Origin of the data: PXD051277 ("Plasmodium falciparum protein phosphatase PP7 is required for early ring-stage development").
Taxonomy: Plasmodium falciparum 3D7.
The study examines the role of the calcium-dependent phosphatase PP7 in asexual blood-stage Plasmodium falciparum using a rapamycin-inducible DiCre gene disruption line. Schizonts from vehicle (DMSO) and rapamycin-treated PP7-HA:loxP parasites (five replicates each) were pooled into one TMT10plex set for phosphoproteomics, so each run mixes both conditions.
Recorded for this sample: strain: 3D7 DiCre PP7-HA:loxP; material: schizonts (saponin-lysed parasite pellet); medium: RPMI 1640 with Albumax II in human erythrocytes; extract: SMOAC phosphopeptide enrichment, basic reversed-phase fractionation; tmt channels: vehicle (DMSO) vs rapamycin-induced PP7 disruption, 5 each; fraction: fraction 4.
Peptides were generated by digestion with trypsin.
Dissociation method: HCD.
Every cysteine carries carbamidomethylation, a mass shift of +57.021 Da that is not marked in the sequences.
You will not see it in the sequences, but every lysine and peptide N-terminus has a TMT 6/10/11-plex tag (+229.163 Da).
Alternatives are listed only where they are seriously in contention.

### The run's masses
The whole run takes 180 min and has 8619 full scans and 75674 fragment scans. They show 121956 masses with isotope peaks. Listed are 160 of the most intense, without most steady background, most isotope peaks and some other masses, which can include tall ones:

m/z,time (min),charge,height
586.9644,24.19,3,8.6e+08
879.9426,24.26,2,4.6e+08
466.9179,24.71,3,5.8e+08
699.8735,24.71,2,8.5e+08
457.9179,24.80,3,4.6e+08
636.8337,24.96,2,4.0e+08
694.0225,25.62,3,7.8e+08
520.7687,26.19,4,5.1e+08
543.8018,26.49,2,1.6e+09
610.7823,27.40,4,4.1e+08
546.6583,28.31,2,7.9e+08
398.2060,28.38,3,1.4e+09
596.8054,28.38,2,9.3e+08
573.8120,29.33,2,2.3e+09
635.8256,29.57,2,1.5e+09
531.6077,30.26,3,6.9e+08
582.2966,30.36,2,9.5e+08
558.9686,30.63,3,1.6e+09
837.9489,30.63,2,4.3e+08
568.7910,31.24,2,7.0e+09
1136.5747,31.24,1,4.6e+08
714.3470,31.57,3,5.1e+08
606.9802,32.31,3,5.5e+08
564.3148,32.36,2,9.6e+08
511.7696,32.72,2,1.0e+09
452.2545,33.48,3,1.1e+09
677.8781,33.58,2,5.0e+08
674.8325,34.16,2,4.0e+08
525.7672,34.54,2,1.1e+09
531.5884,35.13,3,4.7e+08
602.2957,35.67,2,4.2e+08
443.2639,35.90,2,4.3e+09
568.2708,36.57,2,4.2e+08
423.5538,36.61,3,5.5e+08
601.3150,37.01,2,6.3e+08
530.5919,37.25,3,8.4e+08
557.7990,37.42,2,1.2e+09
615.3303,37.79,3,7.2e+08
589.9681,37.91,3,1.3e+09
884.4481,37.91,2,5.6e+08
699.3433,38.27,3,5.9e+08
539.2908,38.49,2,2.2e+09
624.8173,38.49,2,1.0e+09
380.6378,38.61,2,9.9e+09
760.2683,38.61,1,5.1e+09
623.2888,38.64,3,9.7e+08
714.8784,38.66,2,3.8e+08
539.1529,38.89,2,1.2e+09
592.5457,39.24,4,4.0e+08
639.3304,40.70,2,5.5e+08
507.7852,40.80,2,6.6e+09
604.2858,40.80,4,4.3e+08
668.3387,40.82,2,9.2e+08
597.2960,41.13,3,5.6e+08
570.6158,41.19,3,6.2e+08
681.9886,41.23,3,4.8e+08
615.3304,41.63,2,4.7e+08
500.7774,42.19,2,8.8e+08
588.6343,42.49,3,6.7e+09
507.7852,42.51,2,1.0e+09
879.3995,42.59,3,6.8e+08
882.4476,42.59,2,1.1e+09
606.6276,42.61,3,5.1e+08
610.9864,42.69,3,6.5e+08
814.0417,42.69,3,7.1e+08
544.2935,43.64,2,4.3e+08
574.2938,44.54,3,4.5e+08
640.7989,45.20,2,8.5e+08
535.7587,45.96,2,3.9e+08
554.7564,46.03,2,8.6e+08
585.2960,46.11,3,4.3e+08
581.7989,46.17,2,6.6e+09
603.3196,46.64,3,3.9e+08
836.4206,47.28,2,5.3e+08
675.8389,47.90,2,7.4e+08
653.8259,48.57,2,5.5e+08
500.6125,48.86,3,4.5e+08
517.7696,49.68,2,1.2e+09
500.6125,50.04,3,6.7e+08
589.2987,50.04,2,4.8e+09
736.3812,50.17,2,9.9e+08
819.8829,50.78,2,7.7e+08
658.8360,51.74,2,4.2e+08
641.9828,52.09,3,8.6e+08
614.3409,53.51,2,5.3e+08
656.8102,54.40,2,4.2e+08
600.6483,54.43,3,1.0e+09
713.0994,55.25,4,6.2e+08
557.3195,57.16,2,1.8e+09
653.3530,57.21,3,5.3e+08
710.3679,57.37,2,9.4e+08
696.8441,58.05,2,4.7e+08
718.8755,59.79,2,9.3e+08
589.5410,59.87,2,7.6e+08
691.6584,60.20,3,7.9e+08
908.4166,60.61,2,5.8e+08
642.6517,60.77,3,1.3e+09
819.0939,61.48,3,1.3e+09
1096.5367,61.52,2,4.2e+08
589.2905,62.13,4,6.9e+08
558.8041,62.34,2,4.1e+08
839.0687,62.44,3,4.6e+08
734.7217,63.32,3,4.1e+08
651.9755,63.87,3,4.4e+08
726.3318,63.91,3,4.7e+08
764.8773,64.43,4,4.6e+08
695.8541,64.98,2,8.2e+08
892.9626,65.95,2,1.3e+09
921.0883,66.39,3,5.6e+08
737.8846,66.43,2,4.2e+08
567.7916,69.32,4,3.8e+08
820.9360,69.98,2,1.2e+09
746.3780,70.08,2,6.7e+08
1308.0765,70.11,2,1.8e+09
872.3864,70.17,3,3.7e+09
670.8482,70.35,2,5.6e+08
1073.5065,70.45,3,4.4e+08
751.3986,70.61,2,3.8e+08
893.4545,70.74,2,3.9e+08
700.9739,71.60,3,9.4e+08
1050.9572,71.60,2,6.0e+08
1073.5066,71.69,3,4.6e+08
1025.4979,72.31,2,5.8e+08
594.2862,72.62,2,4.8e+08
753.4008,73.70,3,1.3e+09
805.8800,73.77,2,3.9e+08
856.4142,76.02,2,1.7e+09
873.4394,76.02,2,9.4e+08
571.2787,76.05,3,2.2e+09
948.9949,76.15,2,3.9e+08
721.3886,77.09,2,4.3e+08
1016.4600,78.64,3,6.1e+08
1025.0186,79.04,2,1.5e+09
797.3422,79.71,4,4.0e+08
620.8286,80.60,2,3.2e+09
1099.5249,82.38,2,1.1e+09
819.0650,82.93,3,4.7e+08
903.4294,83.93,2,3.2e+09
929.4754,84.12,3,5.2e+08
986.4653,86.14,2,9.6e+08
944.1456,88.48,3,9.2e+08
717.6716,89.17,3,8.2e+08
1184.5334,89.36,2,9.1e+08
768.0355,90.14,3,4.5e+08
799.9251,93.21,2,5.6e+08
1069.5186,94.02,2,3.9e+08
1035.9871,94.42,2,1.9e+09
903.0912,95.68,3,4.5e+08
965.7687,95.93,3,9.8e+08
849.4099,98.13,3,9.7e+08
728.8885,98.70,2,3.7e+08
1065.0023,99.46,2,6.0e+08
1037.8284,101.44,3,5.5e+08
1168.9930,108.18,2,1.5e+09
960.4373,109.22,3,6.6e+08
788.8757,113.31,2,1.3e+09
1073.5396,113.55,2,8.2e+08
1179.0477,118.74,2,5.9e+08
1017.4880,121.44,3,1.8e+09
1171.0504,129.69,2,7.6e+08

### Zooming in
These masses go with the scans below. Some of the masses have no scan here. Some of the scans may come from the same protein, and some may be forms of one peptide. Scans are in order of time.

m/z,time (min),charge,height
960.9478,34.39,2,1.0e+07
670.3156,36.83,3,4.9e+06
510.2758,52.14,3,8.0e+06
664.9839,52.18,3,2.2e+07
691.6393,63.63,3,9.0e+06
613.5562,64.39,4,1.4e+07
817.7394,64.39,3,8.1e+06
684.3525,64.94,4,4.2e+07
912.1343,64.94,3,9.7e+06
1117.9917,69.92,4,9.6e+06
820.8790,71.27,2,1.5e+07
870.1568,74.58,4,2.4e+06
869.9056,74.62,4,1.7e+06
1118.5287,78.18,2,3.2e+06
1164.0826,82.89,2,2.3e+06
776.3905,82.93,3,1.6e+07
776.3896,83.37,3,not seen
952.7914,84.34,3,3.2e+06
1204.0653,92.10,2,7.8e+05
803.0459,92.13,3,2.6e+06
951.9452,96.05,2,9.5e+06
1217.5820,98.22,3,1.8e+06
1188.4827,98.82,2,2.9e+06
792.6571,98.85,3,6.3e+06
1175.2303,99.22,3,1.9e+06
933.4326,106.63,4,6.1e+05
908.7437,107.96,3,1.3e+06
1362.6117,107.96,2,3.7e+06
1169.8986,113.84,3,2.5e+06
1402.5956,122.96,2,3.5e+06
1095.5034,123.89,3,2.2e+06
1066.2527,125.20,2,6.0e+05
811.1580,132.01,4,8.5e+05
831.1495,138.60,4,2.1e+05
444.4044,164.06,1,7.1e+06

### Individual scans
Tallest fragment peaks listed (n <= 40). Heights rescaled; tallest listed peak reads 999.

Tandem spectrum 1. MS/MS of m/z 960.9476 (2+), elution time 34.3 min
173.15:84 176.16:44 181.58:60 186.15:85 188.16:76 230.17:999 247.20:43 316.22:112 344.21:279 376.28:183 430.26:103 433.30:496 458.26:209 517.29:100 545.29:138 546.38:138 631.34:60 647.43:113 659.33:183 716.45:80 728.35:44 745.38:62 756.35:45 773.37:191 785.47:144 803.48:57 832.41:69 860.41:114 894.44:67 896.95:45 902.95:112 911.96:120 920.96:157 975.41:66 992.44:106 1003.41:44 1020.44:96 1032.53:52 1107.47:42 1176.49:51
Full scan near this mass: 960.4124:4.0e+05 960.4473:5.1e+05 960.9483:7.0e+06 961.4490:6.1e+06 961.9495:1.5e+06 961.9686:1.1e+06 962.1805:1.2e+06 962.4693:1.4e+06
Best hit: NNSNNSCSS[+79.9663]TIGK (confidence 95%)
Source protein: Uncharacterized protein (PF3D7_1435600, Q8ILA8)
Fragment assignments:
376.28,y1 +K
433.30,y2 +G
546.38,y3 +I
647.43,y4 +T
344.21,b1 +N
458.26,b2 +N
545.29,b3 +S
659.33,b4 +N
773.37,b5 +N
860.41,b6 +S
1020.44,b7 +C
1107.47,b8 +S
716.45,y5-H3PO4
803.48,y6-H3PO4
756.35,b5-NH3
1003.41,b7-NH3
1176.49,b9-H3PO4
316.22,a1
430.26,a2
517.29,a3
631.34,a4
745.38,a5
832.41,a6
992.44,a7
911.96,precursor-H3PO4++
230.17,tag ion

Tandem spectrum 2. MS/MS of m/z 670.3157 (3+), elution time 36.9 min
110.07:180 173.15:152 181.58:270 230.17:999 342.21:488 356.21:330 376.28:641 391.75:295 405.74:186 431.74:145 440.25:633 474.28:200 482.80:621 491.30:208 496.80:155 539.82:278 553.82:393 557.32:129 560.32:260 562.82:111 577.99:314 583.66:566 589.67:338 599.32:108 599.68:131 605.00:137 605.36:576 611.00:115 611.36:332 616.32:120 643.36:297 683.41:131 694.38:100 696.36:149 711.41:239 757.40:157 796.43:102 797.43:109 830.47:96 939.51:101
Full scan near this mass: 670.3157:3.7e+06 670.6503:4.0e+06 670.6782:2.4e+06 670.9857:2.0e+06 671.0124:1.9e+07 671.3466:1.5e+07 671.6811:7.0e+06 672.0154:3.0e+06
Best hit: RTSHVS[+79.9663]INM[+15.9949]S[+79.9663]DK (confidence 99%)
Source protein: Uncharacterized protein (PF3D7_1435600, Q8ILA8)
Fragment assignments:
376.28,y1 +K
491.30,y2 +D
711.41,b4
356.21,b4++
405.74,b5++ +V
560.32,y3-H3PO4
557.32,b3-NH3
694.38,b4-NH3
440.25,b6-H3PO4++
496.80,b7-H3PO4++
553.82,b8-H3PO4++
683.41,a4
110.07,imm H
230.17,tag ion

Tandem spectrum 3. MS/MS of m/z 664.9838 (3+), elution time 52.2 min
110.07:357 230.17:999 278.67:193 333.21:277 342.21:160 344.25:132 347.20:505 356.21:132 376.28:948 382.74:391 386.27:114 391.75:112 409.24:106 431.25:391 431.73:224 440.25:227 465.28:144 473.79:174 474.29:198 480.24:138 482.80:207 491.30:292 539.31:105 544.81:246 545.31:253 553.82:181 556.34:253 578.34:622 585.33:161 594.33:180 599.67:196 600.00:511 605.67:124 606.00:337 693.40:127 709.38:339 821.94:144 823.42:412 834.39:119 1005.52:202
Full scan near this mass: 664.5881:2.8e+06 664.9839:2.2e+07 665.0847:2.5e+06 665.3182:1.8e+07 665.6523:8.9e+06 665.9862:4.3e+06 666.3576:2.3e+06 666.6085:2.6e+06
Best hit: RTS[+79.9663]HVS[+79.9663]INMSDK (confidence 75%); RT[+79.9663]SHVS[+79.9663]INMSDK (confidence 25%)
The peaks do not settle the modification site.
Source protein: Uncharacterized protein (PF3D7_1435600, Q8ILA8)
Fragment assignments under the best match:
376.28,y1 +K
491.30,y2 +D
578.34,y3 +S
709.38,y4 +M
823.42,y5 +N
386.27,b1 +R
1005.52,y7-H3PO4
556.34,b3-H3PO4
278.67,b3-H3PO4++
693.40,b4-H3PO4
347.20,b4-H3PO4++
480.24,b6-H3PO4++
110.07,imm H
230.17,tag ion

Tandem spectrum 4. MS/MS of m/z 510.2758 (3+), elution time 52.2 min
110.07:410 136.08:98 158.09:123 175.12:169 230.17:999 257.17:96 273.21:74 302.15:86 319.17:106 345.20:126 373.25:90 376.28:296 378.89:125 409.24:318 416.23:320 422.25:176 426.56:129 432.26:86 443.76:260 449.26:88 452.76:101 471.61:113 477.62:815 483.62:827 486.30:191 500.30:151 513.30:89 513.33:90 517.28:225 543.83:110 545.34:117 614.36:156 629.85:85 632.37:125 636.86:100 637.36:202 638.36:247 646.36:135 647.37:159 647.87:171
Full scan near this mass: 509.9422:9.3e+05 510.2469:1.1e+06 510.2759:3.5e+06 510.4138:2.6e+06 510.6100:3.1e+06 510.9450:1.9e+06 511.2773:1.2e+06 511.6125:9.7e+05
Best hit: DKDS[+79.9663]IISGR (confidence 99%)
Source protein: Uncharacterized protein (PF3D7_1435600, Q8ILA8)
Fragment assignments:
175.12,y1 +R
319.17,y3 +SG
432.26,y4 +I
545.34,y5 +I
345.20,b1 +D
409.24,b3++ +KD
158.09,y1-NH3
302.15,y3-NH3
614.36,y6-H3PO4
543.83,y8-H3PO4++
443.76,b4-H3PO4++
500.30,b5-H3PO4++
477.62,precursor-H3PO4+++
230.17,tag ion

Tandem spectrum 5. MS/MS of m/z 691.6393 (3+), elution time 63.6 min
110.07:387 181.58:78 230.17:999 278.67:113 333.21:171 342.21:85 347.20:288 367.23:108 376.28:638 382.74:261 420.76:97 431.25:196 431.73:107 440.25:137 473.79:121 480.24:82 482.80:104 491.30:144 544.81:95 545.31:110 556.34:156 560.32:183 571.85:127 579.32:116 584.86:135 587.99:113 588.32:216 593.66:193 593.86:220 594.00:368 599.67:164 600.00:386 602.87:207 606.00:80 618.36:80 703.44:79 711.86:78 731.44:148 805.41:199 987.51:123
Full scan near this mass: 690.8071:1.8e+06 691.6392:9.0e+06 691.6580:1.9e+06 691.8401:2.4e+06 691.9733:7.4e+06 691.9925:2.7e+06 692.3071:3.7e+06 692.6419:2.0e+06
Best hit: RTS[+79.9663]HVS[+79.9663]INMS[+79.9663]DK (confidence 20%); RT[+79.9663]SHVS[+79.9663]INMS[+79.9663]DK (confidence 10%)
The peaks do not settle the modification site.
Source protein: Uncharacterized protein (PF3D7_1435600, Q8ILA8), if the peptide is right
Fragment assignments under the best match:
376.28,y1 +K
491.30,y2 +D
560.32,y3-H3PO4
805.41,y5-H3PO4
556.34,b3-H3PO4
278.67,b3-H3PO4++
347.20,b4-H3PO4++
480.24,b6-H3PO4++
110.07,imm H
230.17,tag ion

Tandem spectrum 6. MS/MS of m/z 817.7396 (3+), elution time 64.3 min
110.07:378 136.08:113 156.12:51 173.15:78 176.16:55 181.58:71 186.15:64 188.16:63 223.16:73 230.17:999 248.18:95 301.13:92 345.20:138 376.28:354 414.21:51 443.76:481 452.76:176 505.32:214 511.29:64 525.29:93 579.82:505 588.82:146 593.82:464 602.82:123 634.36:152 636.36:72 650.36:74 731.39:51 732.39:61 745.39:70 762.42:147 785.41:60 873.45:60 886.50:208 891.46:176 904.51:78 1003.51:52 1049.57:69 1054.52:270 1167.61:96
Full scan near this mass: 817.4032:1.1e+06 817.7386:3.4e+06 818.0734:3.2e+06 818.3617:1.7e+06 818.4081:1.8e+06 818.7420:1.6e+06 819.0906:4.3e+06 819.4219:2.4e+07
Best hit: DKS[+79.9663]DYHIYEQEEK (confidence 99%)
Source protein: Uncharacterized protein (PF3D7_1435600, Q8ILA8)
Fragment assignments:
376.28,y1 +K
505.32,y2 +E
634.36,y3 +E
762.42,y4 +Q
891.46,y5 +E
1054.52,y6 +Y
1167.61,y7 +I
345.20,b1 +D
745.39,y4-NH3
873.45,y5-H2O
886.50,b4-H3PO4
443.76,b4-H3PO4++
1049.57,b5-H3PO4
525.29,b5-H3PO4++
593.82,b6-H3PO4++
650.36,b7-H3PO4++
301.13,internal YH
414.21,internal YHI
110.07,imm H
136.08,imm Y
230.17,tag ion

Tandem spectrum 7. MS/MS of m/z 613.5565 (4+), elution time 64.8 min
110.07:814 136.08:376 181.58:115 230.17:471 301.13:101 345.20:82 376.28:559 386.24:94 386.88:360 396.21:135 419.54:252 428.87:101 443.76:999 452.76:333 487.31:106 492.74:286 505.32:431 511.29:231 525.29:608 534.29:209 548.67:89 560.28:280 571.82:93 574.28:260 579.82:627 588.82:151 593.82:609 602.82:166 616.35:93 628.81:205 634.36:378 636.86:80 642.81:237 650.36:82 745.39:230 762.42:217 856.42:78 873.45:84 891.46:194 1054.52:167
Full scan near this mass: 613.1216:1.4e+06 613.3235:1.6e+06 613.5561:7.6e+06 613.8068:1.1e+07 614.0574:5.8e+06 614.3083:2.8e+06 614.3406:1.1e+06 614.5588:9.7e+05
Same neutral mass as scan 6, at another charge. Recurring here: scan 6's b1, y1, y2, y3, y4, y5 and y6.
Best hit: DKS[+79.9663]DYHIYEQEEK (confidence 99%)
Source protein: Uncharacterized protein (PF3D7_1435600, Q8ILA8)
Fragment assignments:
376.28,y1 +K
505.32,y2 +E
634.36,y3 +E
762.42,y4 +Q
891.46,y5 +E
1054.52,y6 +Y
345.20,b1 +D
492.74,b4++ +KS[+79.9663]D
574.28,b5++ +Y
642.81,b6++ +H
428.87,b6+++
487.31,y2-H2O
616.35,y3-H2O
745.39,y4-NH3
873.45,y5-H2O
386.24,b3-H3PO4++
443.76,b4-H3PO4++
525.29,b5-H3PO4++
593.82,b6-H3PO4++
650.36,b7-H3PO4++
301.13,internal YH
110.07,imm H
136.08,imm Y
230.17,tag ion

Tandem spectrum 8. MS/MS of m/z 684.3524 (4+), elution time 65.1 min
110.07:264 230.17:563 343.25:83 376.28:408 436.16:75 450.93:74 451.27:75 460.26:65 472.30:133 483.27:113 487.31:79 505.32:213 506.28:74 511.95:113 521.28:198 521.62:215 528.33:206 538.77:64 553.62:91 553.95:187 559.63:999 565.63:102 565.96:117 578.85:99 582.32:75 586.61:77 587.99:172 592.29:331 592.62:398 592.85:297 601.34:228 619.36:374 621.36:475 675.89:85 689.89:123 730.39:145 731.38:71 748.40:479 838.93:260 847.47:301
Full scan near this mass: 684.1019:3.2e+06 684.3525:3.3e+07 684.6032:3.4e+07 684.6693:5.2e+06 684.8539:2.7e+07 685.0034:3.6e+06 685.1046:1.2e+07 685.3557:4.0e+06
Best hit: IEEPKEGHS[+79.9663]NDIVENEK (confidence 99%)
Source protein: Uncharacterized protein (PF3D7_1435600, Q8ILA8)
Fragment assignments:
376.28,y1 +K
505.32,y2 +E
619.36,y3 +N
748.40,y4 +E
847.47,y5 +V
343.25,b1 +I
472.30,b2 +E
601.34,b3 +E
528.33,b5++ +PK
592.85,b6++ +E
621.36,b7++ +G
689.89,b8++ +H
460.26,b8+++
592.29,b11+++ +S[+79.9663]ND
487.31,y2-H2O
730.39,y4-H2O
731.38,y4-NH3
838.93,b11-H3PO4++
110.07,imm H
230.17,tag ion
592.62,b11+++ M+1

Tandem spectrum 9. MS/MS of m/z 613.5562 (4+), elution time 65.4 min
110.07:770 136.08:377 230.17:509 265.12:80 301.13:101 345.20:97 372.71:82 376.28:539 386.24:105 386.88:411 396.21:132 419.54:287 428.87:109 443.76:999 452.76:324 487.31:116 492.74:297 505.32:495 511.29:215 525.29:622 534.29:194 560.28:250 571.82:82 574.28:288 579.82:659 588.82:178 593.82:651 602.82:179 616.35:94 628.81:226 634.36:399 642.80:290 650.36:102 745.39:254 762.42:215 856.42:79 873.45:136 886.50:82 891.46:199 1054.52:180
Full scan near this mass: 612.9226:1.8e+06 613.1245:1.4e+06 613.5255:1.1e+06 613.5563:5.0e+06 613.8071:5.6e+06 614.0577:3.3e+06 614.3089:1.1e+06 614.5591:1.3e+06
Same precursor as scan 7. The peaks in common include scan 7's b6++, b6+++, y1, y2, y3, y4, y5 and y6.
Best hit: DKS[+79.9663]DYHIYEQEEK (confidence 99%)
Source protein: Uncharacterized protein (PF3D7_1435600, Q8ILA8)
Fragment assignments:
376.28,y1 +K
505.32,y2 +E
634.36,y3 +E
762.42,y4 +Q
891.46,y5 +E
1054.52,y6 +Y
345.20,b1 +D
492.74,b4++ +KS[+79.9663]D
574.28,b5++ +Y
642.80,b6++ +H
428.87,b6+++
487.31,y2-H2O
616.35,y3-H2O
745.39,y4-NH3
372.71,y4-H2O++
873.45,y5-H2O
386.24,b3-H3PO4++
886.50,b4-H3PO4
443.76,b4-H3PO4++
525.29,b5-H3PO4++
593.82,b6-H3PO4++
650.36,b7-H3PO4++
301.13,internal YH
110.07,imm H
136.08,imm Y
230.17,tag ion

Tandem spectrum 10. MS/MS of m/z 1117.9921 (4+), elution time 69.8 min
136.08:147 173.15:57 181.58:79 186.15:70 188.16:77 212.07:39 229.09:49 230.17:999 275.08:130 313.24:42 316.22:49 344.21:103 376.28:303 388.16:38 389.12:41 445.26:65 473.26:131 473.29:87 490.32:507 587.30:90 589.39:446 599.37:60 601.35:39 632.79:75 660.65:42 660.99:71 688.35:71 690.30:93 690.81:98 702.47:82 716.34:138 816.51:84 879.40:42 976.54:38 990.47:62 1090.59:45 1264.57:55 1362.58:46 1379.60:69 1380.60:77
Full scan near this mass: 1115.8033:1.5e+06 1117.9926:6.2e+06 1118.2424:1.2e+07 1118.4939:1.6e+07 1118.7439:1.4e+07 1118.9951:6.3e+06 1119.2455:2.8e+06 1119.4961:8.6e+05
Best hit: NENEYRNDDKQDNT[+79.9663]NS[+79.9663]FGNNNNYNCNIVNK (confidence 55%); NENEYRNDDKQDNTNS[+79.9663]FGNNNNY[+79.9663]NCNIVNK (confidence 25%); NENEYRNDDKQDNT[+79.9663]NSFGNNNNY[+79.9663]NCNIVNK (confidence 15%)
The peaks do not settle the modification site.
Source protein: Uncharacterized protein (PF3D7_1435600, Q8ILA8)
Fragment assignments under the best match:
376.28,y1 +K
490.32,y2 +N
589.39,y3 +V
702.47,y4 +I
816.51,y5 +N
976.54,y6 +C
1090.59,y7 +N
344.21,b1 +N
473.26,b2 +E
587.30,b3 +N
716.34,b4 +E
879.40,b5 +Y
1264.57,b8 +RND
632.79,b8++
1379.60,b9 +D
690.30,b9++
990.47,b12++ +KQD
660.65,b12+++
473.29,y2-NH3
1362.58,b9-NH3
316.22,a1
445.26,a2
688.35,a4
229.09,internal NN
275.08,internal NC
388.16,internal CNI
389.12,internal NCN
601.35,internal DKQ
136.08,imm Y
230.17,tag ion
660.99,b12+++ M+1
690.81,b9++ M+1
1380.60,b9 M+1

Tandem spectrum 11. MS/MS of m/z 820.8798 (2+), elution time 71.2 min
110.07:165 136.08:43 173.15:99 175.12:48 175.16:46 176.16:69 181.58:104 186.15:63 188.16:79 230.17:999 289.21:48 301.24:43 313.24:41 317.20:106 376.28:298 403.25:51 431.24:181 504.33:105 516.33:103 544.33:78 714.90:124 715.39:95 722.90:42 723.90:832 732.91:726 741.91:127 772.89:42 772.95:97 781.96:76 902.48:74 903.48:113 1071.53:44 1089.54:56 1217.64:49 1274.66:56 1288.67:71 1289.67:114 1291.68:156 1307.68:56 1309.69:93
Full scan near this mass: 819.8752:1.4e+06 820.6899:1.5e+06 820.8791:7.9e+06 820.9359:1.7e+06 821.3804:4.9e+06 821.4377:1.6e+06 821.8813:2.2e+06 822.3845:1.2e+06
Best hit: SNLS[+79.9663]S[+79.9663]CVQK (confidence 99%)
Source protein: Uncharacterized protein (PF3D7_1435600, Q8ILA8)
Fragment assignments:
376.28,y1 +K
504.33,y2 +Q
317.20,b1 +S
431.24,b2 +N
544.33,b3 +L
289.21,a1
403.25,a2
516.33,a3
230.17,tag ion

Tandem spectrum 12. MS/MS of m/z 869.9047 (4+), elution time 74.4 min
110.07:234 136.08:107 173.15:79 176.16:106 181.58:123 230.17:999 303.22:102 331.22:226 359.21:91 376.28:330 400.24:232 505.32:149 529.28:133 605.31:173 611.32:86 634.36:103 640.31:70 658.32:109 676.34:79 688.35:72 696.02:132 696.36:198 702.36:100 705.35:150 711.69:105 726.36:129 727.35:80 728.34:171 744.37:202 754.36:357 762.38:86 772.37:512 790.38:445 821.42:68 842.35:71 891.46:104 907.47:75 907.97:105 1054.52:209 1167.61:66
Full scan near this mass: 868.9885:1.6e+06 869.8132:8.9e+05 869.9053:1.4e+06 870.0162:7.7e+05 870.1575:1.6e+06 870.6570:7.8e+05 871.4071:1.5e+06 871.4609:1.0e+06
Best hit: ENTNIMS[+79.9663]RDKS[+79.9663]DYHIYEQEEK (confidence 45%); ENTNIMS[+79.9663]RDKSDY[+79.9663]HIYEQEEK (confidence 20%); ENTNIMSRDKS[+79.9663]DY[+79.9663]HIYEQEEK (confidence 20%)
The peaks do not settle the modification site.
Source protein: Uncharacterized protein (PF3D7_1435600, Q8ILA8), if the peptide is right
Fragment assignments under the best match:
376.28,y1 +K
505.32,y2 +E
634.36,y3 +E
891.46,y5 +EQ
1054.52,y6 +Y
1167.61,y7 +I
359.21,b1 +E
688.35,b4 +NTN
331.22,a1
110.07,imm H
136.08,imm Y
230.17,tag ion

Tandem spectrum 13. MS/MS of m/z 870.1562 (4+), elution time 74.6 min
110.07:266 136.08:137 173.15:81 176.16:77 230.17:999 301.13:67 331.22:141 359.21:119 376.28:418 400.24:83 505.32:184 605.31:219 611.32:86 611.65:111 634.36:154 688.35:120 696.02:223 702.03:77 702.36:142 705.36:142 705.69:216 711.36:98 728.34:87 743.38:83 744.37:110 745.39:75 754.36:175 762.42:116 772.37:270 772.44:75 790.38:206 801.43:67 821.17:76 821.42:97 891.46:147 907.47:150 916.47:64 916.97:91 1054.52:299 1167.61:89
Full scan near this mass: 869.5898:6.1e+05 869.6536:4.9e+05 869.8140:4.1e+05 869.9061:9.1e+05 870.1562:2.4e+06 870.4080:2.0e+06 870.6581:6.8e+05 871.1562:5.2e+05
Best hit: ENTNIMS[+79.9663]RDKSDY[+79.9663]HIYEQEEK at M+1 (confidence 50%); ENTNIMSRDKS[+79.9663]DY[+79.9663]HIYEQEEK at M+1 (confidence 40%); ENTNIMS[+79.9663]RDKS[+79.9663]DYHIYEQEEK at M+1 (confidence 10%)
The peaks do not settle the modification site.
Source protein: Uncharacterized protein (PF3D7_1435600, Q8ILA8)
Fragment assignments under the best match:
376.28,y1 +K
505.32,y2 +E
634.36,y3 +E
762.42,y4 +Q
891.46,y5 +E
1054.52,y6 +Y
1167.61,y7 +I
359.21,b1 +E
688.35,b4 +NTN
801.43,b5 +I
745.39,y4-NH3
916.47,b12-H3PO4++
331.22,a1
110.07,imm H
136.08,imm Y
230.17,tag ion
916.97,b12-H3PO4++ M+1

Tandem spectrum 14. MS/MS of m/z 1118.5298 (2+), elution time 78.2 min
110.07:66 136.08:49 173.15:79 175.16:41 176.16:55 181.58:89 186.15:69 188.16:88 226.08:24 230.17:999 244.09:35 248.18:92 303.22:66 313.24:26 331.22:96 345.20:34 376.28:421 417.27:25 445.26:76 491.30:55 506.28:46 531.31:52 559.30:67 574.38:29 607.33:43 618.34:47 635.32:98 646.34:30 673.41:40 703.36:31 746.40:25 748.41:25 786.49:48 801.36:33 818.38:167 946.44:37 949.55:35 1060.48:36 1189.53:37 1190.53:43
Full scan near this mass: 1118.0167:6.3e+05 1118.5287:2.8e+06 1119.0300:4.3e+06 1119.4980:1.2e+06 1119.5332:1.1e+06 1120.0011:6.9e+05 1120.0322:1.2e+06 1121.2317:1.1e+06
Best hit: TNNSGDQNEYIS[+79.9663]LDK (confidence 99%)
Source protein: Uncharacterized protein (PF3D7_1435600, Q8ILA8)
Fragment assignments:
376.28,y1 +K
491.30,y2 +D
331.22,b1 +T
445.26,b2 +N
559.30,b3 +N
646.34,b4 +S
703.36,b5 +G
818.38,b6 +D
946.44,b7 +Q
1060.48,b8 +N
1189.53,b9 +E
673.41,y4-H3PO4
786.49,y5-H3PO4
949.55,y6-H3PO4
801.36,b6-NH3
303.22,a1
417.27,a2
531.31,a3
618.34,a4
244.09,internal DQ
136.08,imm Y
230.17,tag ion
1190.53,b9 M+1

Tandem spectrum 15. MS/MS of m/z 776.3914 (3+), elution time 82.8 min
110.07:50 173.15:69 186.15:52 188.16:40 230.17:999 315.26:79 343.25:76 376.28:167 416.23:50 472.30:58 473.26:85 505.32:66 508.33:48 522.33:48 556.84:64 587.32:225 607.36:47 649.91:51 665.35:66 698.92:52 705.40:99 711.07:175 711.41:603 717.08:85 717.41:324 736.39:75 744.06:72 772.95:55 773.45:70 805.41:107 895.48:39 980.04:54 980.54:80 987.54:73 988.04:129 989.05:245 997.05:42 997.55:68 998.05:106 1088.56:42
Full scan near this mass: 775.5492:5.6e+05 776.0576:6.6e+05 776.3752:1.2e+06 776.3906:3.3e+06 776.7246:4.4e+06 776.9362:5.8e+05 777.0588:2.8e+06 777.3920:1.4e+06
Best hit: IEDKVS[+79.9663]TIS[+79.9663]ACEK (confidence 90%); IEDKVST[+79.9663]IS[+79.9663]ACEK (confidence 5%)
The peaks do not settle the modification site.
Source protein: Uncharacterized protein (PF3D7_1435600, Q8ILA8)
Fragment assignments under the best match:
376.28,y1 +K
505.32,y2 +E
665.35,y3 +C
736.39,y4 +A
343.25,b1 +I
472.30,b2 +E
587.32,b3 +D
522.33,b5++ +KV
805.41,y5-H3PO4
556.84,b6-H3PO4++
607.36,b7-H3PO4++
315.26,a1
230.17,tag ion

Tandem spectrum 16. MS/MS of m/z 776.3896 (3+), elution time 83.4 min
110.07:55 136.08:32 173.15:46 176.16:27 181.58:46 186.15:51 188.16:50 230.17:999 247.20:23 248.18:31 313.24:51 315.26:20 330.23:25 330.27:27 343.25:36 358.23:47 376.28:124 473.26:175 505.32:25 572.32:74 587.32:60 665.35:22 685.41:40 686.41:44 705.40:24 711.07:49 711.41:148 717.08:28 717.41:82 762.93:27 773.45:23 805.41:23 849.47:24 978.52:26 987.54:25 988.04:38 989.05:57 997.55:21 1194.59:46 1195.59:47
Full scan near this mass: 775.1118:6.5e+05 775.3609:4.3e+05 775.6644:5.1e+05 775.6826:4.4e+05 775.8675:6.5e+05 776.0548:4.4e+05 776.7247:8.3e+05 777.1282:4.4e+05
Same precursor as scan 15. Shared peaks include scan 15's b1, b3, y1, y2 and y3.
Best hit: IEDKVS[+79.9663]TIS[+79.9663]ACEK (confidence 50%); IEDKVST[+79.9663]IS[+79.9663]ACEK (confidence 25%); IEDKVS[+79.9663]T[+79.9663]ISACEK (confidence 10%)
The peaks do not settle the modification site.
Source protein: Uncharacterized protein (PF3D7_1435600, Q8ILA8)
Fragment assignments under the best match:
376.28,y1 +K
505.32,y2 +E
665.35,y3 +C
343.25,b1 +I
587.32,b3 +ED
805.41,y5-H3PO4
315.26,a1
230.17,tag ion

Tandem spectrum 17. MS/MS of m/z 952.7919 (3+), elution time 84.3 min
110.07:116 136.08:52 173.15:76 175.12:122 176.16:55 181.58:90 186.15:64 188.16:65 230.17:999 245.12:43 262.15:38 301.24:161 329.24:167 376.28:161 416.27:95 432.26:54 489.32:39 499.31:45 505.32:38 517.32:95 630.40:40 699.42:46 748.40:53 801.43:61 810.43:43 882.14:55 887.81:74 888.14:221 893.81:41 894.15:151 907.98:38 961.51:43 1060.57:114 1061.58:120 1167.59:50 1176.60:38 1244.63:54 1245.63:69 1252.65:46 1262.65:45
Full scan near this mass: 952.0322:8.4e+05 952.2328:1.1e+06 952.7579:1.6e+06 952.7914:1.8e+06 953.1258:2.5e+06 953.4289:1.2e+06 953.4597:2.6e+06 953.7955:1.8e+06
Best hit: VSTIS[+79.9663]ACEKS[+79.9663]DVNVTTNGISR (confidence 99%)
Source protein: Uncharacterized protein (PF3D7_1435600, Q8ILA8)
Fragment assignments:
175.12,y1 +R
262.15,y2 +S
432.26,y4 +GI
748.40,y7 +TTN
961.51,y9 +NV
1060.57,y10 +V
329.24,b1 +V
416.27,b2 +S
517.32,b3 +T
630.40,b4 +I
245.12,y2-NH3
1244.63,y12-H3PO4
499.31,b3-H2O
699.42,b5-H3PO4
301.24,a1
489.32,a3
230.17,tag ion
1061.58,y10 M+1
1245.63,y12-H3PO4 M+1

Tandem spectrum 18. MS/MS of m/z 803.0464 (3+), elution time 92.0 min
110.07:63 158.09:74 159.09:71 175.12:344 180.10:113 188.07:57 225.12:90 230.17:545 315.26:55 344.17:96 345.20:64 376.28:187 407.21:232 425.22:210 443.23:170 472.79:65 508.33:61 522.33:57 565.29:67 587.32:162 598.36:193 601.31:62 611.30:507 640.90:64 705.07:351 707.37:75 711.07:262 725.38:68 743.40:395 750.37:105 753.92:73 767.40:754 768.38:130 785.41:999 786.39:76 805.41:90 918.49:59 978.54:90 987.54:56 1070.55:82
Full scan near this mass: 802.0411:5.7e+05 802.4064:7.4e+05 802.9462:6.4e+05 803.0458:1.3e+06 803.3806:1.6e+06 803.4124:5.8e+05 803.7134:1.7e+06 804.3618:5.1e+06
Relative to scan 15, this peptide measures about 79.97 Da heavier. The peaks in common include that scan's b3, b5++ and y1.
Best hit: IEDKVS[+79.9663]T[+79.9663]IS[+79.9663]ACEK (confidence 85%)
Source protein: Uncharacterized protein (PF3D7_1435600, Q8ILA8)
Fragment assignments:
376.28,y1 +K
587.32,b3 +IED
472.79,b4++ +K
522.33,b5++ +V
805.41,y5-H3PO4
918.49,y6-H3PO4
315.26,a1
230.17,tag ion

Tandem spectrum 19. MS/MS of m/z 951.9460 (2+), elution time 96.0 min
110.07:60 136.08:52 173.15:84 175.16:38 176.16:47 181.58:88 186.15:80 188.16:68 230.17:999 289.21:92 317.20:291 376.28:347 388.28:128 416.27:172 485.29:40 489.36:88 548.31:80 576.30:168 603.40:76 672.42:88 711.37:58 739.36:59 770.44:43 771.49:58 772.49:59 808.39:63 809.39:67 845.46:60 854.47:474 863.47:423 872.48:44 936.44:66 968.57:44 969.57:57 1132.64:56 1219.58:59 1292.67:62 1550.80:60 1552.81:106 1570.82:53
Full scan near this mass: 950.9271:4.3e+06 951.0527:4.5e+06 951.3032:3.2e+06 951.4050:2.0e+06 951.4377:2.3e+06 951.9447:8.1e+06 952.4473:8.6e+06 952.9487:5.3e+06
Best hit: SVCYS[+79.9663]QVS[+79.9663]NLK (confidence 99%)
Source protein: Uncharacterized protein (PF3D7_1435600, Q8ILA8)
Fragment assignments:
376.28,y1 +K
489.36,y2 +L
603.40,y3 +N
317.20,b1 +S
416.27,b2 +V
576.30,b3 +C
739.36,b4 +Y
672.42,y4-H3PO4
771.49,y5-H3PO4
808.39,b5-H3PO4
936.44,b6-H3PO4
289.21,a1
388.28,a2
548.31,a3
711.37,a4
136.08,imm Y
230.17,tag ion
772.49,y5-H3PO4 M+1

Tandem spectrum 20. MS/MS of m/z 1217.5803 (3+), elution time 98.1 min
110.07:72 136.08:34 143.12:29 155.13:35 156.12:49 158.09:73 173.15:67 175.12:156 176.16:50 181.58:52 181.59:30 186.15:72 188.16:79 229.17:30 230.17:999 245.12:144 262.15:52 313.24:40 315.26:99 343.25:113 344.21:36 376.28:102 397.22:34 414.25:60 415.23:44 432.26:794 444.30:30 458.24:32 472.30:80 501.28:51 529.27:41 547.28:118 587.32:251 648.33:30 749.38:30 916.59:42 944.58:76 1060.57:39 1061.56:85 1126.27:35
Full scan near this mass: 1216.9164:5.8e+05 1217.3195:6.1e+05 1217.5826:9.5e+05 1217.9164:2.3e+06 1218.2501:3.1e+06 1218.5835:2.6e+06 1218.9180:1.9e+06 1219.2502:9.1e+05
Best hit: IEDKVS[+79.9663]TIS[+79.9663]ACEKS[+79.9663]DVNVTTNGISR (confidence 30%); IEDKVS[+79.9663]T[+79.9663]ISACEKS[+79.9663]DVNVTTNGISR (confidence 20%); IEDKVS[+79.9663]T[+79.9663]IS[+79.9663]ACEKSDVNVTTNGISR (confidence 15%); IEDKVST[+79.9663]IS[+79.9663]ACEKS[+79.9663]DVNVTTNGISR (confidence 15%)
The peaks do not settle the modification site.
Source protein: Uncharacterized protein (PF3D7_1435600, Q8ILA8), if the peptide is right
Fragment assignments under the best match:
175.12,y1 +R
262.15,y2 +S
432.26,y4 +GI
1060.57,y10
343.25,b1 +I
472.30,b2 +E
587.32,b3 +D
944.58,b4 +K
158.09,y1-NH3
245.12,y2-NH3
414.25,y4-H2O
415.23,y4-NH3
529.27,y5-NH3
315.26,a1
444.30,a2
916.59,a4
230.17,tag ion

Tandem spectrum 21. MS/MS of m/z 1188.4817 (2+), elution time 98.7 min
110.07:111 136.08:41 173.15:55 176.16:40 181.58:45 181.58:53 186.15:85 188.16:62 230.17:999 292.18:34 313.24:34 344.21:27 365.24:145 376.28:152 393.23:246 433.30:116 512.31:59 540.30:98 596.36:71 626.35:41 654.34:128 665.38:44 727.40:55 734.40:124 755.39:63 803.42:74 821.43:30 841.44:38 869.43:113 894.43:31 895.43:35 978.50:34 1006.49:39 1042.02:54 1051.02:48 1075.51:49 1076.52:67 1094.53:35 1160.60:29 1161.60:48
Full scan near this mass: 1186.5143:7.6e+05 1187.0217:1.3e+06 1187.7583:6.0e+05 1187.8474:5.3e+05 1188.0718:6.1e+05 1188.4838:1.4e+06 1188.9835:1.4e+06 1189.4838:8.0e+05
Best hit: YFNTNHS[+79.9663]ICS[+79.9663]S[+79.9663]YGK (confidence 99%)
Source protein: Uncharacterized protein (PF3D7_1435600, Q8ILA8)
Fragment assignments:
376.28,y1 +K
433.30,y2 +G
596.36,y3 +Y
393.23,b1 +Y
540.30,b2 +F
654.34,b3 +N
755.39,b4 +T
869.43,b5 +N
1006.49,b6 +H
665.38,y4-H3PO4
1075.51,b7-H3PO4
365.24,a1
512.31,a2
626.35,a3
727.40,a4
841.44,a5
978.50,a6
110.07,imm H
136.08,imm Y
230.17,tag ion

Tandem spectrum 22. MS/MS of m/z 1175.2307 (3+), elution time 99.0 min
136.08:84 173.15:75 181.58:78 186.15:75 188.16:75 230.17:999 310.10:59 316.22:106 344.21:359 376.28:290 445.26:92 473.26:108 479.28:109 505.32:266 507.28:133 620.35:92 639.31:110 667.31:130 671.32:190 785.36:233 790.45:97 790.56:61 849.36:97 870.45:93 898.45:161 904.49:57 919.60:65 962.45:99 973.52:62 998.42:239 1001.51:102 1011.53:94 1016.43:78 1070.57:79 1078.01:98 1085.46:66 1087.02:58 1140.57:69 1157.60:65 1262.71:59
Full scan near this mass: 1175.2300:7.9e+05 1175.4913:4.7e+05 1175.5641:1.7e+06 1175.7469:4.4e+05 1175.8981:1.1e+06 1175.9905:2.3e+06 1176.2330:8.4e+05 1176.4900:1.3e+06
Best hit: NEM[+15.9949]DNIIEEES[+79.9663]EYNIINNDEGKK (confidence 55%); NEM[+15.9949]DNIIEEESEY[+79.9663]NIINNDEGKK (confidence 35%)
The peaks do not settle the modification site.
Source protein: Uncharacterized protein (PF3D7_1435600, Q8ILA8)
Fragment assignments under the best match:
376.28,y1 +K
790.56,y3 +GK
919.60,y4 +E
1262.71,y7 +NND
344.21,b1 +N
473.26,b2 +E
849.36,b5 +M[+15.9949]DN
962.45,b6 +I
671.32,b4-CH4SO
785.36,b5-CH4SO
898.45,b6-CH4SO
1011.53,b7-CH4SO
1140.57,b8-CH4SO
316.22,a1
445.26,a2
136.08,imm Y
230.17,tag ion

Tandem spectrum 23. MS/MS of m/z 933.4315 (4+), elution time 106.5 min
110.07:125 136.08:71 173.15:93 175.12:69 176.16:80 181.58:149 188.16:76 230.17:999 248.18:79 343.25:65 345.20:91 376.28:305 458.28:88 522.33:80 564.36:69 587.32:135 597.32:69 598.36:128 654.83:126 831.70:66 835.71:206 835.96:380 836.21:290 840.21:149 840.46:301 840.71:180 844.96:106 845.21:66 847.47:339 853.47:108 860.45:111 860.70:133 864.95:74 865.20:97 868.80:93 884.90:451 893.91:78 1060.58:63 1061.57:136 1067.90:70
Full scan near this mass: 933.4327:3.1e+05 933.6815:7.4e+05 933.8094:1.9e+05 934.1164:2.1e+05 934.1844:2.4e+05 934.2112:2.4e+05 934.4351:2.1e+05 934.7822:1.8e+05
Against scan 15, the neutral mass is about 1403.54 Da heavier. Shared peaks include that scan's b1, b3 and b5++.
Best hit: IEDKVS[+79.9663]T[+79.9663]IS[+79.9663]ACEKS[+79.9663]DVNVTTNGISR (confidence 70%)
Source protein: Uncharacterized protein (PF3D7_1435600, Q8ILA8), if the peptide is right
Fragment assignments:
175.12,y1 +R
847.47,y8
1060.58,y10 +VN
343.25,b1 +I
587.32,b3 +ED
522.33,b5++ +KV
597.32,b6-NH3++
230.17,tag ion

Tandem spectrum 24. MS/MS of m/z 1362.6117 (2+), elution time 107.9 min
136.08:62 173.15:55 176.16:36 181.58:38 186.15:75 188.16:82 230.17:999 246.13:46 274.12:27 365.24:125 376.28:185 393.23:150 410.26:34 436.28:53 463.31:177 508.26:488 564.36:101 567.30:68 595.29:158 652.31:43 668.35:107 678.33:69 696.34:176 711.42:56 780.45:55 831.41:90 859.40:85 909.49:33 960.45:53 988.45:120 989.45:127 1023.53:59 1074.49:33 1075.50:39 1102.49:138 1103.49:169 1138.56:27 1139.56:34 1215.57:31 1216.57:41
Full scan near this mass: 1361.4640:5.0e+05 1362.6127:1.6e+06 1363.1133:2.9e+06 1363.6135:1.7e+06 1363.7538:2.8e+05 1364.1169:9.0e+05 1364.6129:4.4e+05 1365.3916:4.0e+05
Best hit: YDSTYENICIDNES[+79.9663]FTSK (confidence 99%)
Source protein: Uncharacterized protein (PF3D7_1435600, Q8ILA8)
Fragment assignments:
376.28,y1 +K
463.31,y2 +S
564.36,y3 +T
711.42,y4 +F
393.23,b1 +Y
508.26,b2 +D
595.29,b3 +S
696.34,b4 +T
859.40,b5 +Y
988.45,b6 +E
1102.49,b7 +N
1215.57,b8 +I
780.45,y5-H3PO4
909.49,y6-H3PO4
989.45,y6-H2O
1023.53,y7-H3PO4
1103.49,y7-H2O
1138.56,y8-H3PO4
678.33,b4-H2O
365.24,a1
567.30,a3
668.35,a4
831.41,a5
960.45,a6
1074.49,a7
246.13,internal IC-CO
274.12,internal IC
136.08,imm Y
230.17,tag ion
1075.50,a7 M+1
1139.56,y8-H3PO4 M+1
1216.57,b8 M+1

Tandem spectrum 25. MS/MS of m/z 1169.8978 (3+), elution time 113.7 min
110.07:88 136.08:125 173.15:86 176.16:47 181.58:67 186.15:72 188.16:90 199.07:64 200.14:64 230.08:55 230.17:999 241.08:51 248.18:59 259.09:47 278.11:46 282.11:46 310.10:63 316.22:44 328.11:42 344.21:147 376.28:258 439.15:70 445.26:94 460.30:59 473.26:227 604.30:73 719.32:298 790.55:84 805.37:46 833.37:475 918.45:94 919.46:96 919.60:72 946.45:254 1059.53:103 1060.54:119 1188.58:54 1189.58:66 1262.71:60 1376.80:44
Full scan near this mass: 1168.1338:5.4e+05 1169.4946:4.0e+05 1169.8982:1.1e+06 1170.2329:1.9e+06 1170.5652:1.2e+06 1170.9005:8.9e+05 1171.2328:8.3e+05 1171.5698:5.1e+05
Best hit: NEMDNIIEEES[+79.9663]EYNIINNDEGKK (confidence 60%); NEMDNIIEEESEY[+79.9663]NIINNDEGKK (confidence 35%)
The peaks do not settle the modification site.
Source protein: Uncharacterized protein (PF3D7_1435600, Q8ILA8)
Fragment assignments under the best match:
376.28,y1 +K
790.55,y3 +GK
919.60,y4 +E
460.30,y4++
1262.71,y7 +NND
344.21,b1 +N
473.26,b2 +E
604.30,b3 +M
719.32,b4 +D
833.37,b5 +N
946.45,b6 +I
1059.53,b7 +I
1188.58,b8 +E
316.22,a1
445.26,a2
805.37,a5
918.45,a6
230.08,internal DN
241.08,internal EE-H2O
259.09,internal EE
278.11,internal YN
136.08,imm Y
230.17,tag ion
919.46,a6 M+1
1060.54,b7 M+1
1189.58,b8 M+1

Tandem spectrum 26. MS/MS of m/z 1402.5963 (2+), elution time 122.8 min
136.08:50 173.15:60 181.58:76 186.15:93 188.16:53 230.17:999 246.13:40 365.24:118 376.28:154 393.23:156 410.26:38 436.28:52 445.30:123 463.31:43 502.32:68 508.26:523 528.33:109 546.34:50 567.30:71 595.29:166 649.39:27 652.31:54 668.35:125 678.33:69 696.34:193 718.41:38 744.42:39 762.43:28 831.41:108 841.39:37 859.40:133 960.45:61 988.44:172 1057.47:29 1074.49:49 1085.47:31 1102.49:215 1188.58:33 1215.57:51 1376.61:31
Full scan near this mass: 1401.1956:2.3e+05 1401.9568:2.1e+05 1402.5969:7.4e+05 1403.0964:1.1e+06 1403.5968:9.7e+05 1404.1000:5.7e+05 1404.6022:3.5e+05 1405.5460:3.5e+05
Compared with scan 24, the neutral mass is about 79.97 Da heavier. The peaks in common include that scan's b3, b4, b5, b6, b7, b8, y1 and y2.
Best hit: YDSTYENICIDNES[+79.9663]FT[+79.9663]SK (confidence 50%); YDSTYENICIDNES[+79.9663]FTS[+79.9663]K (confidence 45%)
The peaks do not settle the modification site.
Source protein: Uncharacterized protein (PF3D7_1435600, Q8ILA8)
Fragment assignments under the best match:
376.28,y1 +K
463.31,y2 +S
393.23,b1 +Y
508.26,b2 +D
595.29,b3 +S
696.34,b4 +T
859.40,b5 +Y
988.44,b6 +E
1102.49,b7 +N
1215.57,b8 +I
445.30,y2-H2O
546.34,y3-H3PO4
678.33,b4-H2O
841.39,b5-H2O
365.24,a1
567.30,a3
668.35,a4
831.41,a5
960.45,a6
1074.49,a7
136.08,imm Y
230.17,tag ion

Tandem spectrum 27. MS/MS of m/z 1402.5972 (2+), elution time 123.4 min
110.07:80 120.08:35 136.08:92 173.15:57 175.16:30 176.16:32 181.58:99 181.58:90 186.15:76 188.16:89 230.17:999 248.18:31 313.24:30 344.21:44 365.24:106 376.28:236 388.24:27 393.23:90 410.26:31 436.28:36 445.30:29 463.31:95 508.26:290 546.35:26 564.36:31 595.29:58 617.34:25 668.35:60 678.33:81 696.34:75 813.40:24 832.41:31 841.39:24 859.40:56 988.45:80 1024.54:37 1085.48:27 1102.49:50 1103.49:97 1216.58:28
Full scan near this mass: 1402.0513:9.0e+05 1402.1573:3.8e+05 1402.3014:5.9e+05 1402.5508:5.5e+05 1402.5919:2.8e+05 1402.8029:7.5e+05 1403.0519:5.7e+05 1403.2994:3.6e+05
Compared with scan 24, the neutral mass is about 79.97 Da heavier. Recurring here: scan 24's b2, b3, b4, b5, b6, b7, y1 and y2.
Best hit: YDSTYENICIDNES[+79.9663]FT[+79.9663]SK (confidence 80%); YDSTYENICIDNES[+79.9663]FTS[+79.9663]K (confidence 15%)
The peaks do not settle the modification site.
Source protein: Uncharacterized protein (PF3D7_1435600, Q8ILA8)
Fragment assignments under the best match:
376.28,y1 +K
463.31,y2 +S
393.23,b1 +Y
508.26,b2 +D
595.29,b3 +S
696.34,b4 +T
859.40,b5 +Y
988.45,b6 +E
1102.49,b7 +N
445.30,y2-H2O
546.35,y3-H3PO4
1103.49,y7-H3PO4
678.33,b4-H2O
841.39,b5-H2O
365.24,a1
668.35,a4
120.08,imm F
136.08,imm Y
230.17,tag ion

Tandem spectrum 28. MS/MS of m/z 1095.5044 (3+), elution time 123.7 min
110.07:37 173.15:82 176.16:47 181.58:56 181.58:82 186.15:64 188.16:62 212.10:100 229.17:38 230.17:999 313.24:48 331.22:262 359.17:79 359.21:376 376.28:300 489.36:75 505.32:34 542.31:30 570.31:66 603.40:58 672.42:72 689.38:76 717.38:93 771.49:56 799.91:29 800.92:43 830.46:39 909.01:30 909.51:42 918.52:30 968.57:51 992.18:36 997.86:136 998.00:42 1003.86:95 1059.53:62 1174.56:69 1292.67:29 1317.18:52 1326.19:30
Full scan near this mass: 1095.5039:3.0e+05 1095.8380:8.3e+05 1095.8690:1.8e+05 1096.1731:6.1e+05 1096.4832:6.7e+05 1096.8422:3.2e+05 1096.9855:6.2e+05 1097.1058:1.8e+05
Compared with scan 19, the neutral mass is about 1381.61 Da heavier. Shared peaks include scan 19's y1, y2 and y3.
Best hit: EPNFINDDKS[+79.9663]VCYS[+79.9663]QVS[+79.9663]NLK (confidence 60%); EPNFINDDKS[+79.9663]VCY[+79.9663]SQVS[+79.9663]NLK (confidence 35%)
The peaks do not settle the modification site.
Source protein: Uncharacterized protein (PF3D7_1435600, Q8ILA8)
Fragment assignments under the best match:
376.28,y1 +K
489.36,y2 +L
603.40,y3 +N
359.21,b1 +E
570.31,b3 +PN
717.38,b4 +F
830.46,b5 +I
1059.53,b7 +ND
1174.56,b8 +D
672.42,y4-H3PO4
771.49,y5-H3PO4
800.92,b10-H3PO4++
331.22,a1
542.31,a3
689.38,a4
359.17,internal PNF
230.17,tag ion

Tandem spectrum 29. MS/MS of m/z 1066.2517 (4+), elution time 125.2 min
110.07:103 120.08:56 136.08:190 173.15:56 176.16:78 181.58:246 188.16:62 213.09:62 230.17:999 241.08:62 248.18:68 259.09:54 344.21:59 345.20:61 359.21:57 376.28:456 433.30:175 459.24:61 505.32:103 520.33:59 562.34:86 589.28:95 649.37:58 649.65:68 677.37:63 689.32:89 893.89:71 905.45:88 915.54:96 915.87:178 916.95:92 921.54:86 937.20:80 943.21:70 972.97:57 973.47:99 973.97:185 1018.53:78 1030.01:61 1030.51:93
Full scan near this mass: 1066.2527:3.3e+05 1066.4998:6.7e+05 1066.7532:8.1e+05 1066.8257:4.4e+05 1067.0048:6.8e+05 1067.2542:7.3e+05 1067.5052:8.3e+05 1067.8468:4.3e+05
Best hit: CTHLENKNEMDNIIEEES[+79.9663]EYNIINNDEGK (confidence 60%); CTHLENKNEMDNIIEEESEY[+79.9663]NIINNDEGK (confidence 20%); CT[+79.9663]HLENKNEMDNIIEEESEYNIINNDEGK (confidence 5%)
The peaks do not settle the modification site.
Source protein: Uncharacterized protein (PF3D7_1435600, Q8ILA8)
Fragment assignments under the best match:
376.28,y1 +K
433.30,y2 +G
562.34,y3 +E
677.37,y4 +D
905.45,y6 +NN
1018.53,y7 +I
972.97,b12++
110.07,imm H
136.08,imm Y
230.17,tag ion
973.47,b12++ M+1
973.97,b12++ M+2

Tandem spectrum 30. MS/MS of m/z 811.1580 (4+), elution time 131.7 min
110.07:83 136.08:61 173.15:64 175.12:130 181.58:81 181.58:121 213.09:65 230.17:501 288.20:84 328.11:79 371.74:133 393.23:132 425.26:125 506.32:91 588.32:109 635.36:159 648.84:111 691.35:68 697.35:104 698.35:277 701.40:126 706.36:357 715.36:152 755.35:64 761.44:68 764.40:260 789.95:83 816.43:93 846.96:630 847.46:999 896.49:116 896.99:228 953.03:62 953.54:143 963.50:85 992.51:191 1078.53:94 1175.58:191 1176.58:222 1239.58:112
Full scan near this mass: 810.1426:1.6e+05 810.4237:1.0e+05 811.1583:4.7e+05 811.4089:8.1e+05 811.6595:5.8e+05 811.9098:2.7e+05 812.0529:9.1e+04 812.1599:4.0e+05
Best hit: YLEELDIKDDVLPDDSAS[+79.9663]M[+15.9949]IHIR (confidence 55%); YLEELDIKDDVLPDDS[+79.9663]ASM[+15.9949]IHIR (confidence 45%)
The peaks do not settle the modification site.
Source protein: Uncharacterized protein (PF3D7_1435600, Q8ILA8)
Fragment assignments under the best match:
175.12,y1 +R
288.20,y2 +I
425.26,y3 +H
393.23,b1 +Y
506.32,b2 +L
635.36,b3 +E
764.40,b4 +E
992.51,b6 +LD
846.96,b10++
896.49,b11++ +V
953.03,b12++ +L
1239.58,y11-H3PO4
328.11,internal PDD
588.32,internal KDD
701.40,internal DIKD
110.07,imm H
136.08,imm Y
230.17,tag ion
847.46,b10++ M+1
896.99,b11++ M+1

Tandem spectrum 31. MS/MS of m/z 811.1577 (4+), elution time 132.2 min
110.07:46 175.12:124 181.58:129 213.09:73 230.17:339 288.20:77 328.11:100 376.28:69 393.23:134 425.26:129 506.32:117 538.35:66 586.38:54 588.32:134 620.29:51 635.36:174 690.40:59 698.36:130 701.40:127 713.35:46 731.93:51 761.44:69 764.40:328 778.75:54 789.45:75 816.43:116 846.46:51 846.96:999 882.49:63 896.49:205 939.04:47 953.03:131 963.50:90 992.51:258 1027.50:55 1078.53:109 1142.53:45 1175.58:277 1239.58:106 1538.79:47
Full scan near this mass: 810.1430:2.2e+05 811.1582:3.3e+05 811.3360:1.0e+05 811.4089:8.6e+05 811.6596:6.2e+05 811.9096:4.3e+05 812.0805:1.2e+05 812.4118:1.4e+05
Best hit: YLEELDIKDDVLPDDS[+79.9663]ASM[+15.9949]IHIR (confidence 55%); YLEELDIKDDVLPDDSAS[+79.9663]M[+15.9949]IHIR (confidence 45%)
The peaks do not settle the modification site.
Source protein: Uncharacterized protein (PF3D7_1435600, Q8ILA8)
Fragment assignments under the best match:
175.12,y1 +R
288.20,y2 +I
425.26,y3 +H
538.35,y4 +I
393.23,b1 +Y
506.32,b2 +L
635.36,b3 +E
764.40,b4 +E
992.51,b6 +LD
731.93,b8++ +IK
789.45,b9++ +D
846.96,b10++ +D
896.49,b11++ +V
953.03,b12++ +L
1027.50,y9-H3PO4
1142.53,y10-H3PO4
1239.58,y11-H3PO4
620.29,y11-H3PO4++
213.09,internal PD
328.11,internal PDD
586.38,internal DIK
588.32,internal KDD
701.40,internal DIKD
110.07,imm H
230.17,tag ion

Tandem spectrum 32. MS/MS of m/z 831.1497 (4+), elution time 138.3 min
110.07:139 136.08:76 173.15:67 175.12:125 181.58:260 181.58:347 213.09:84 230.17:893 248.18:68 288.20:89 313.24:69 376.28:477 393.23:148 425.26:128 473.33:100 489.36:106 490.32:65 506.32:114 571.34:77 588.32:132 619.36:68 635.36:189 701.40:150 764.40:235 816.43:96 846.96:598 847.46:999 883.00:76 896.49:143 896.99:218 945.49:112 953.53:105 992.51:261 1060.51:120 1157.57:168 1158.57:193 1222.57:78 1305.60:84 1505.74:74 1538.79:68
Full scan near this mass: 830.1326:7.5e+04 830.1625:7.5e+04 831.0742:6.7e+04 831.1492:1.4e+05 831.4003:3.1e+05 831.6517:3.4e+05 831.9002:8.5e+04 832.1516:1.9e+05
Best hit: YLEELDIKDDVLPDDS[+79.9663]AS[+79.9663]M[+15.9949]IHIR (confidence 90%)
Source protein: Uncharacterized protein (PF3D7_1435600, Q8ILA8)
Fragment assignments:
175.12,y1 +R
288.20,y2 +I
425.26,y3 +H
393.23,b1 +Y
506.32,b2 +L
635.36,b3 +E
764.40,b4 +E
992.51,b6 +LD
846.96,b10++
896.49,b11++ +V
588.32,internal KDD
701.40,internal DIKD
110.07,imm H
136.08,imm Y
230.17,tag ion
847.46,b10++ M+1
896.99,b11++ M+1

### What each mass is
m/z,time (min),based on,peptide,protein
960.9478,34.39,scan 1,NNSNNSCSS[+79.9663]TIGK,Uncharacterized protein (Q8ILA8)
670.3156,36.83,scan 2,RTSHVS[+79.9663]INM[+15.9949]S[+79.9663]DK,Uncharacterized protein (Q8ILA8)
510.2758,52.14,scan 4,DKDS[+79.9663]IISGR,Uncharacterized protein (Q8ILA8)
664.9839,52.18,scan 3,RTS[+79.9663]HVS[+79.9663]INMSDK (site uncertain),Uncharacterized protein (Q8ILA8)
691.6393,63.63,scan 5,RTS[+79.9663]HVS[+79.9663]INMS[+79.9663]DK (only a guess),"Uncharacterized protein (Q8ILA8), if the peptide is right"
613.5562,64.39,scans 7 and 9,DKS[+79.9663]DYHIYEQEEK,Uncharacterized protein (Q8ILA8)
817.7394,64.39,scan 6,DKS[+79.9663]DYHIYEQEEK,Uncharacterized protein (Q8ILA8)
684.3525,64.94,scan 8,IEEPKEGHS[+79.9663]NDIVENEK,Uncharacterized protein (Q8ILA8)
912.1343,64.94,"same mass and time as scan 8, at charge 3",IEEPKEGHS[+79.9663]NDIVENEK,Uncharacterized protein (Q8ILA8)
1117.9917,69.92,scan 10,NENEYRNDDKQDNT[+79.9663]NS[+79.9663]FGNNNNYNCNIVNK (site uncertain),Uncharacterized protein (Q8ILA8)
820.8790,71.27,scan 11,SNLS[+79.9663]S[+79.9663]CVQK,Uncharacterized protein (Q8ILA8)
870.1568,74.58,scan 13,ENTNIMS[+79.9663]RDKSDY[+79.9663]HIYEQEEK at M+1 (site uncertain),Uncharacterized protein (Q8ILA8)
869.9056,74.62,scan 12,ENTNIMS[+79.9663]RDKS[+79.9663]DYHIYEQEEK (only a guess),"Uncharacterized protein (Q8ILA8), if the peptide is right"
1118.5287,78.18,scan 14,TNNSGDQNEYIS[+79.9663]LDK,Uncharacterized protein (Q8ILA8)
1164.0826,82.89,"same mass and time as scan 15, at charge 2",IEDKVS[+79.9663]TIS[+79.9663]ACEK (site uncertain),Uncharacterized protein (Q8ILA8)
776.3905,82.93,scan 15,IEDKVS[+79.9663]TIS[+79.9663]ACEK (site uncertain),Uncharacterized protein (Q8ILA8)
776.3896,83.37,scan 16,IEDKVS[+79.9663]TIS[+79.9663]ACEK (site uncertain),Uncharacterized protein (Q8ILA8)
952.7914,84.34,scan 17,VSTIS[+79.9663]ACEKS[+79.9663]DVNVTTNGISR,Uncharacterized protein (Q8ILA8)
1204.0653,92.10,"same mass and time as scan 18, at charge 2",IEDKVS[+79.9663]T[+79.9663]IS[+79.9663]ACEK,Uncharacterized protein (Q8ILA8)
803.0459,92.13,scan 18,IEDKVS[+79.9663]T[+79.9663]IS[+79.9663]ACEK,Uncharacterized protein (Q8ILA8)
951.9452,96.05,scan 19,SVCYS[+79.9663]QVS[+79.9663]NLK,Uncharacterized protein (Q8ILA8)
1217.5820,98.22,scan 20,IEDKVS[+79.9663]TIS[+79.9663]ACEKS[+79.9663]DVNVTTNGISR (only a guess),"Uncharacterized protein (Q8ILA8), if the peptide is right"
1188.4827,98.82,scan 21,YFNTNHS[+79.9663]ICS[+79.9663]S[+79.9663]YGK,Uncharacterized protein (Q8ILA8)
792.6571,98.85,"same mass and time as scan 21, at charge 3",YFNTNHS[+79.9663]ICS[+79.9663]S[+79.9663]YGK,Uncharacterized protein (Q8ILA8)
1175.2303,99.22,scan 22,NEM[+15.9949]DNIIEEES[+79.9663]EYNIINNDEGKK (site uncertain),Uncharacterized protein (Q8ILA8)
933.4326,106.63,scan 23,IEDKVS[+79.9663]T[+79.9663]IS[+79.9663]ACEKS[+79.9663]DVNVTTNGISR (uncertain),"Uncharacterized protein (Q8ILA8), if the peptide is right"
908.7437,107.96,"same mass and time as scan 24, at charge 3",YDSTYENICIDNES[+79.9663]FTSK,Uncharacterized protein (Q8ILA8)
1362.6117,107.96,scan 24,YDSTYENICIDNES[+79.9663]FTSK,Uncharacterized protein (Q8ILA8)
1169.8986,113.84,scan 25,NEMDNIIEEES[+79.9663]EYNIINNDEGKK (site uncertain),Uncharacterized protein (Q8ILA8)
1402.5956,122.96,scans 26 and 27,YDSTYENICIDNES[+79.9663]FT[+79.9663]SK (site uncertain),Uncharacterized protein (Q8ILA8)
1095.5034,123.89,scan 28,EPNFINDDKS[+79.9663]VCYS[+79.9663]QVS[+79.9663]NLK (site uncertain),Uncharacterized protein (Q8ILA8)
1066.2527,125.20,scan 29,CTHLENKNEMDNIIEEES[+79.9663]EYNIINNDEGK (site uncertain),Uncharacterized protein (Q8ILA8)
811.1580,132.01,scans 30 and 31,YLEELDIKDDVLPDDSAS[+79.9663]M[+15.9949]IHIR (site uncertain),Uncharacterized protein (Q8ILA8)
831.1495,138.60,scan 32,YLEELDIKDDVLPDDS[+79.9663]AS[+79.9663]M[+15.9949]IHIR,Uncharacterized protein (Q8ILA8)
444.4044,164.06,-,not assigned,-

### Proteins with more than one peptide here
- Scans 1, 2, 3, 4, 6, 7, 8, 9, 10, 11, 13, 14, 15, 16, 17, 18, 19, 21, 22, 24, 25, 26, 27, 28, 29, 30, 31 and 32: 18 peptides of Uncharacterized protein (PF3D7_1435600, Q8ILA8). These scans cover residues 14-30, 99-128, 188-229, 419-427, 461-473, 489-503, 558-575, 639-691, 785-818 and 837-861 of its 1788 residues. Scans 5, 12, 20 and 23 may belong here too.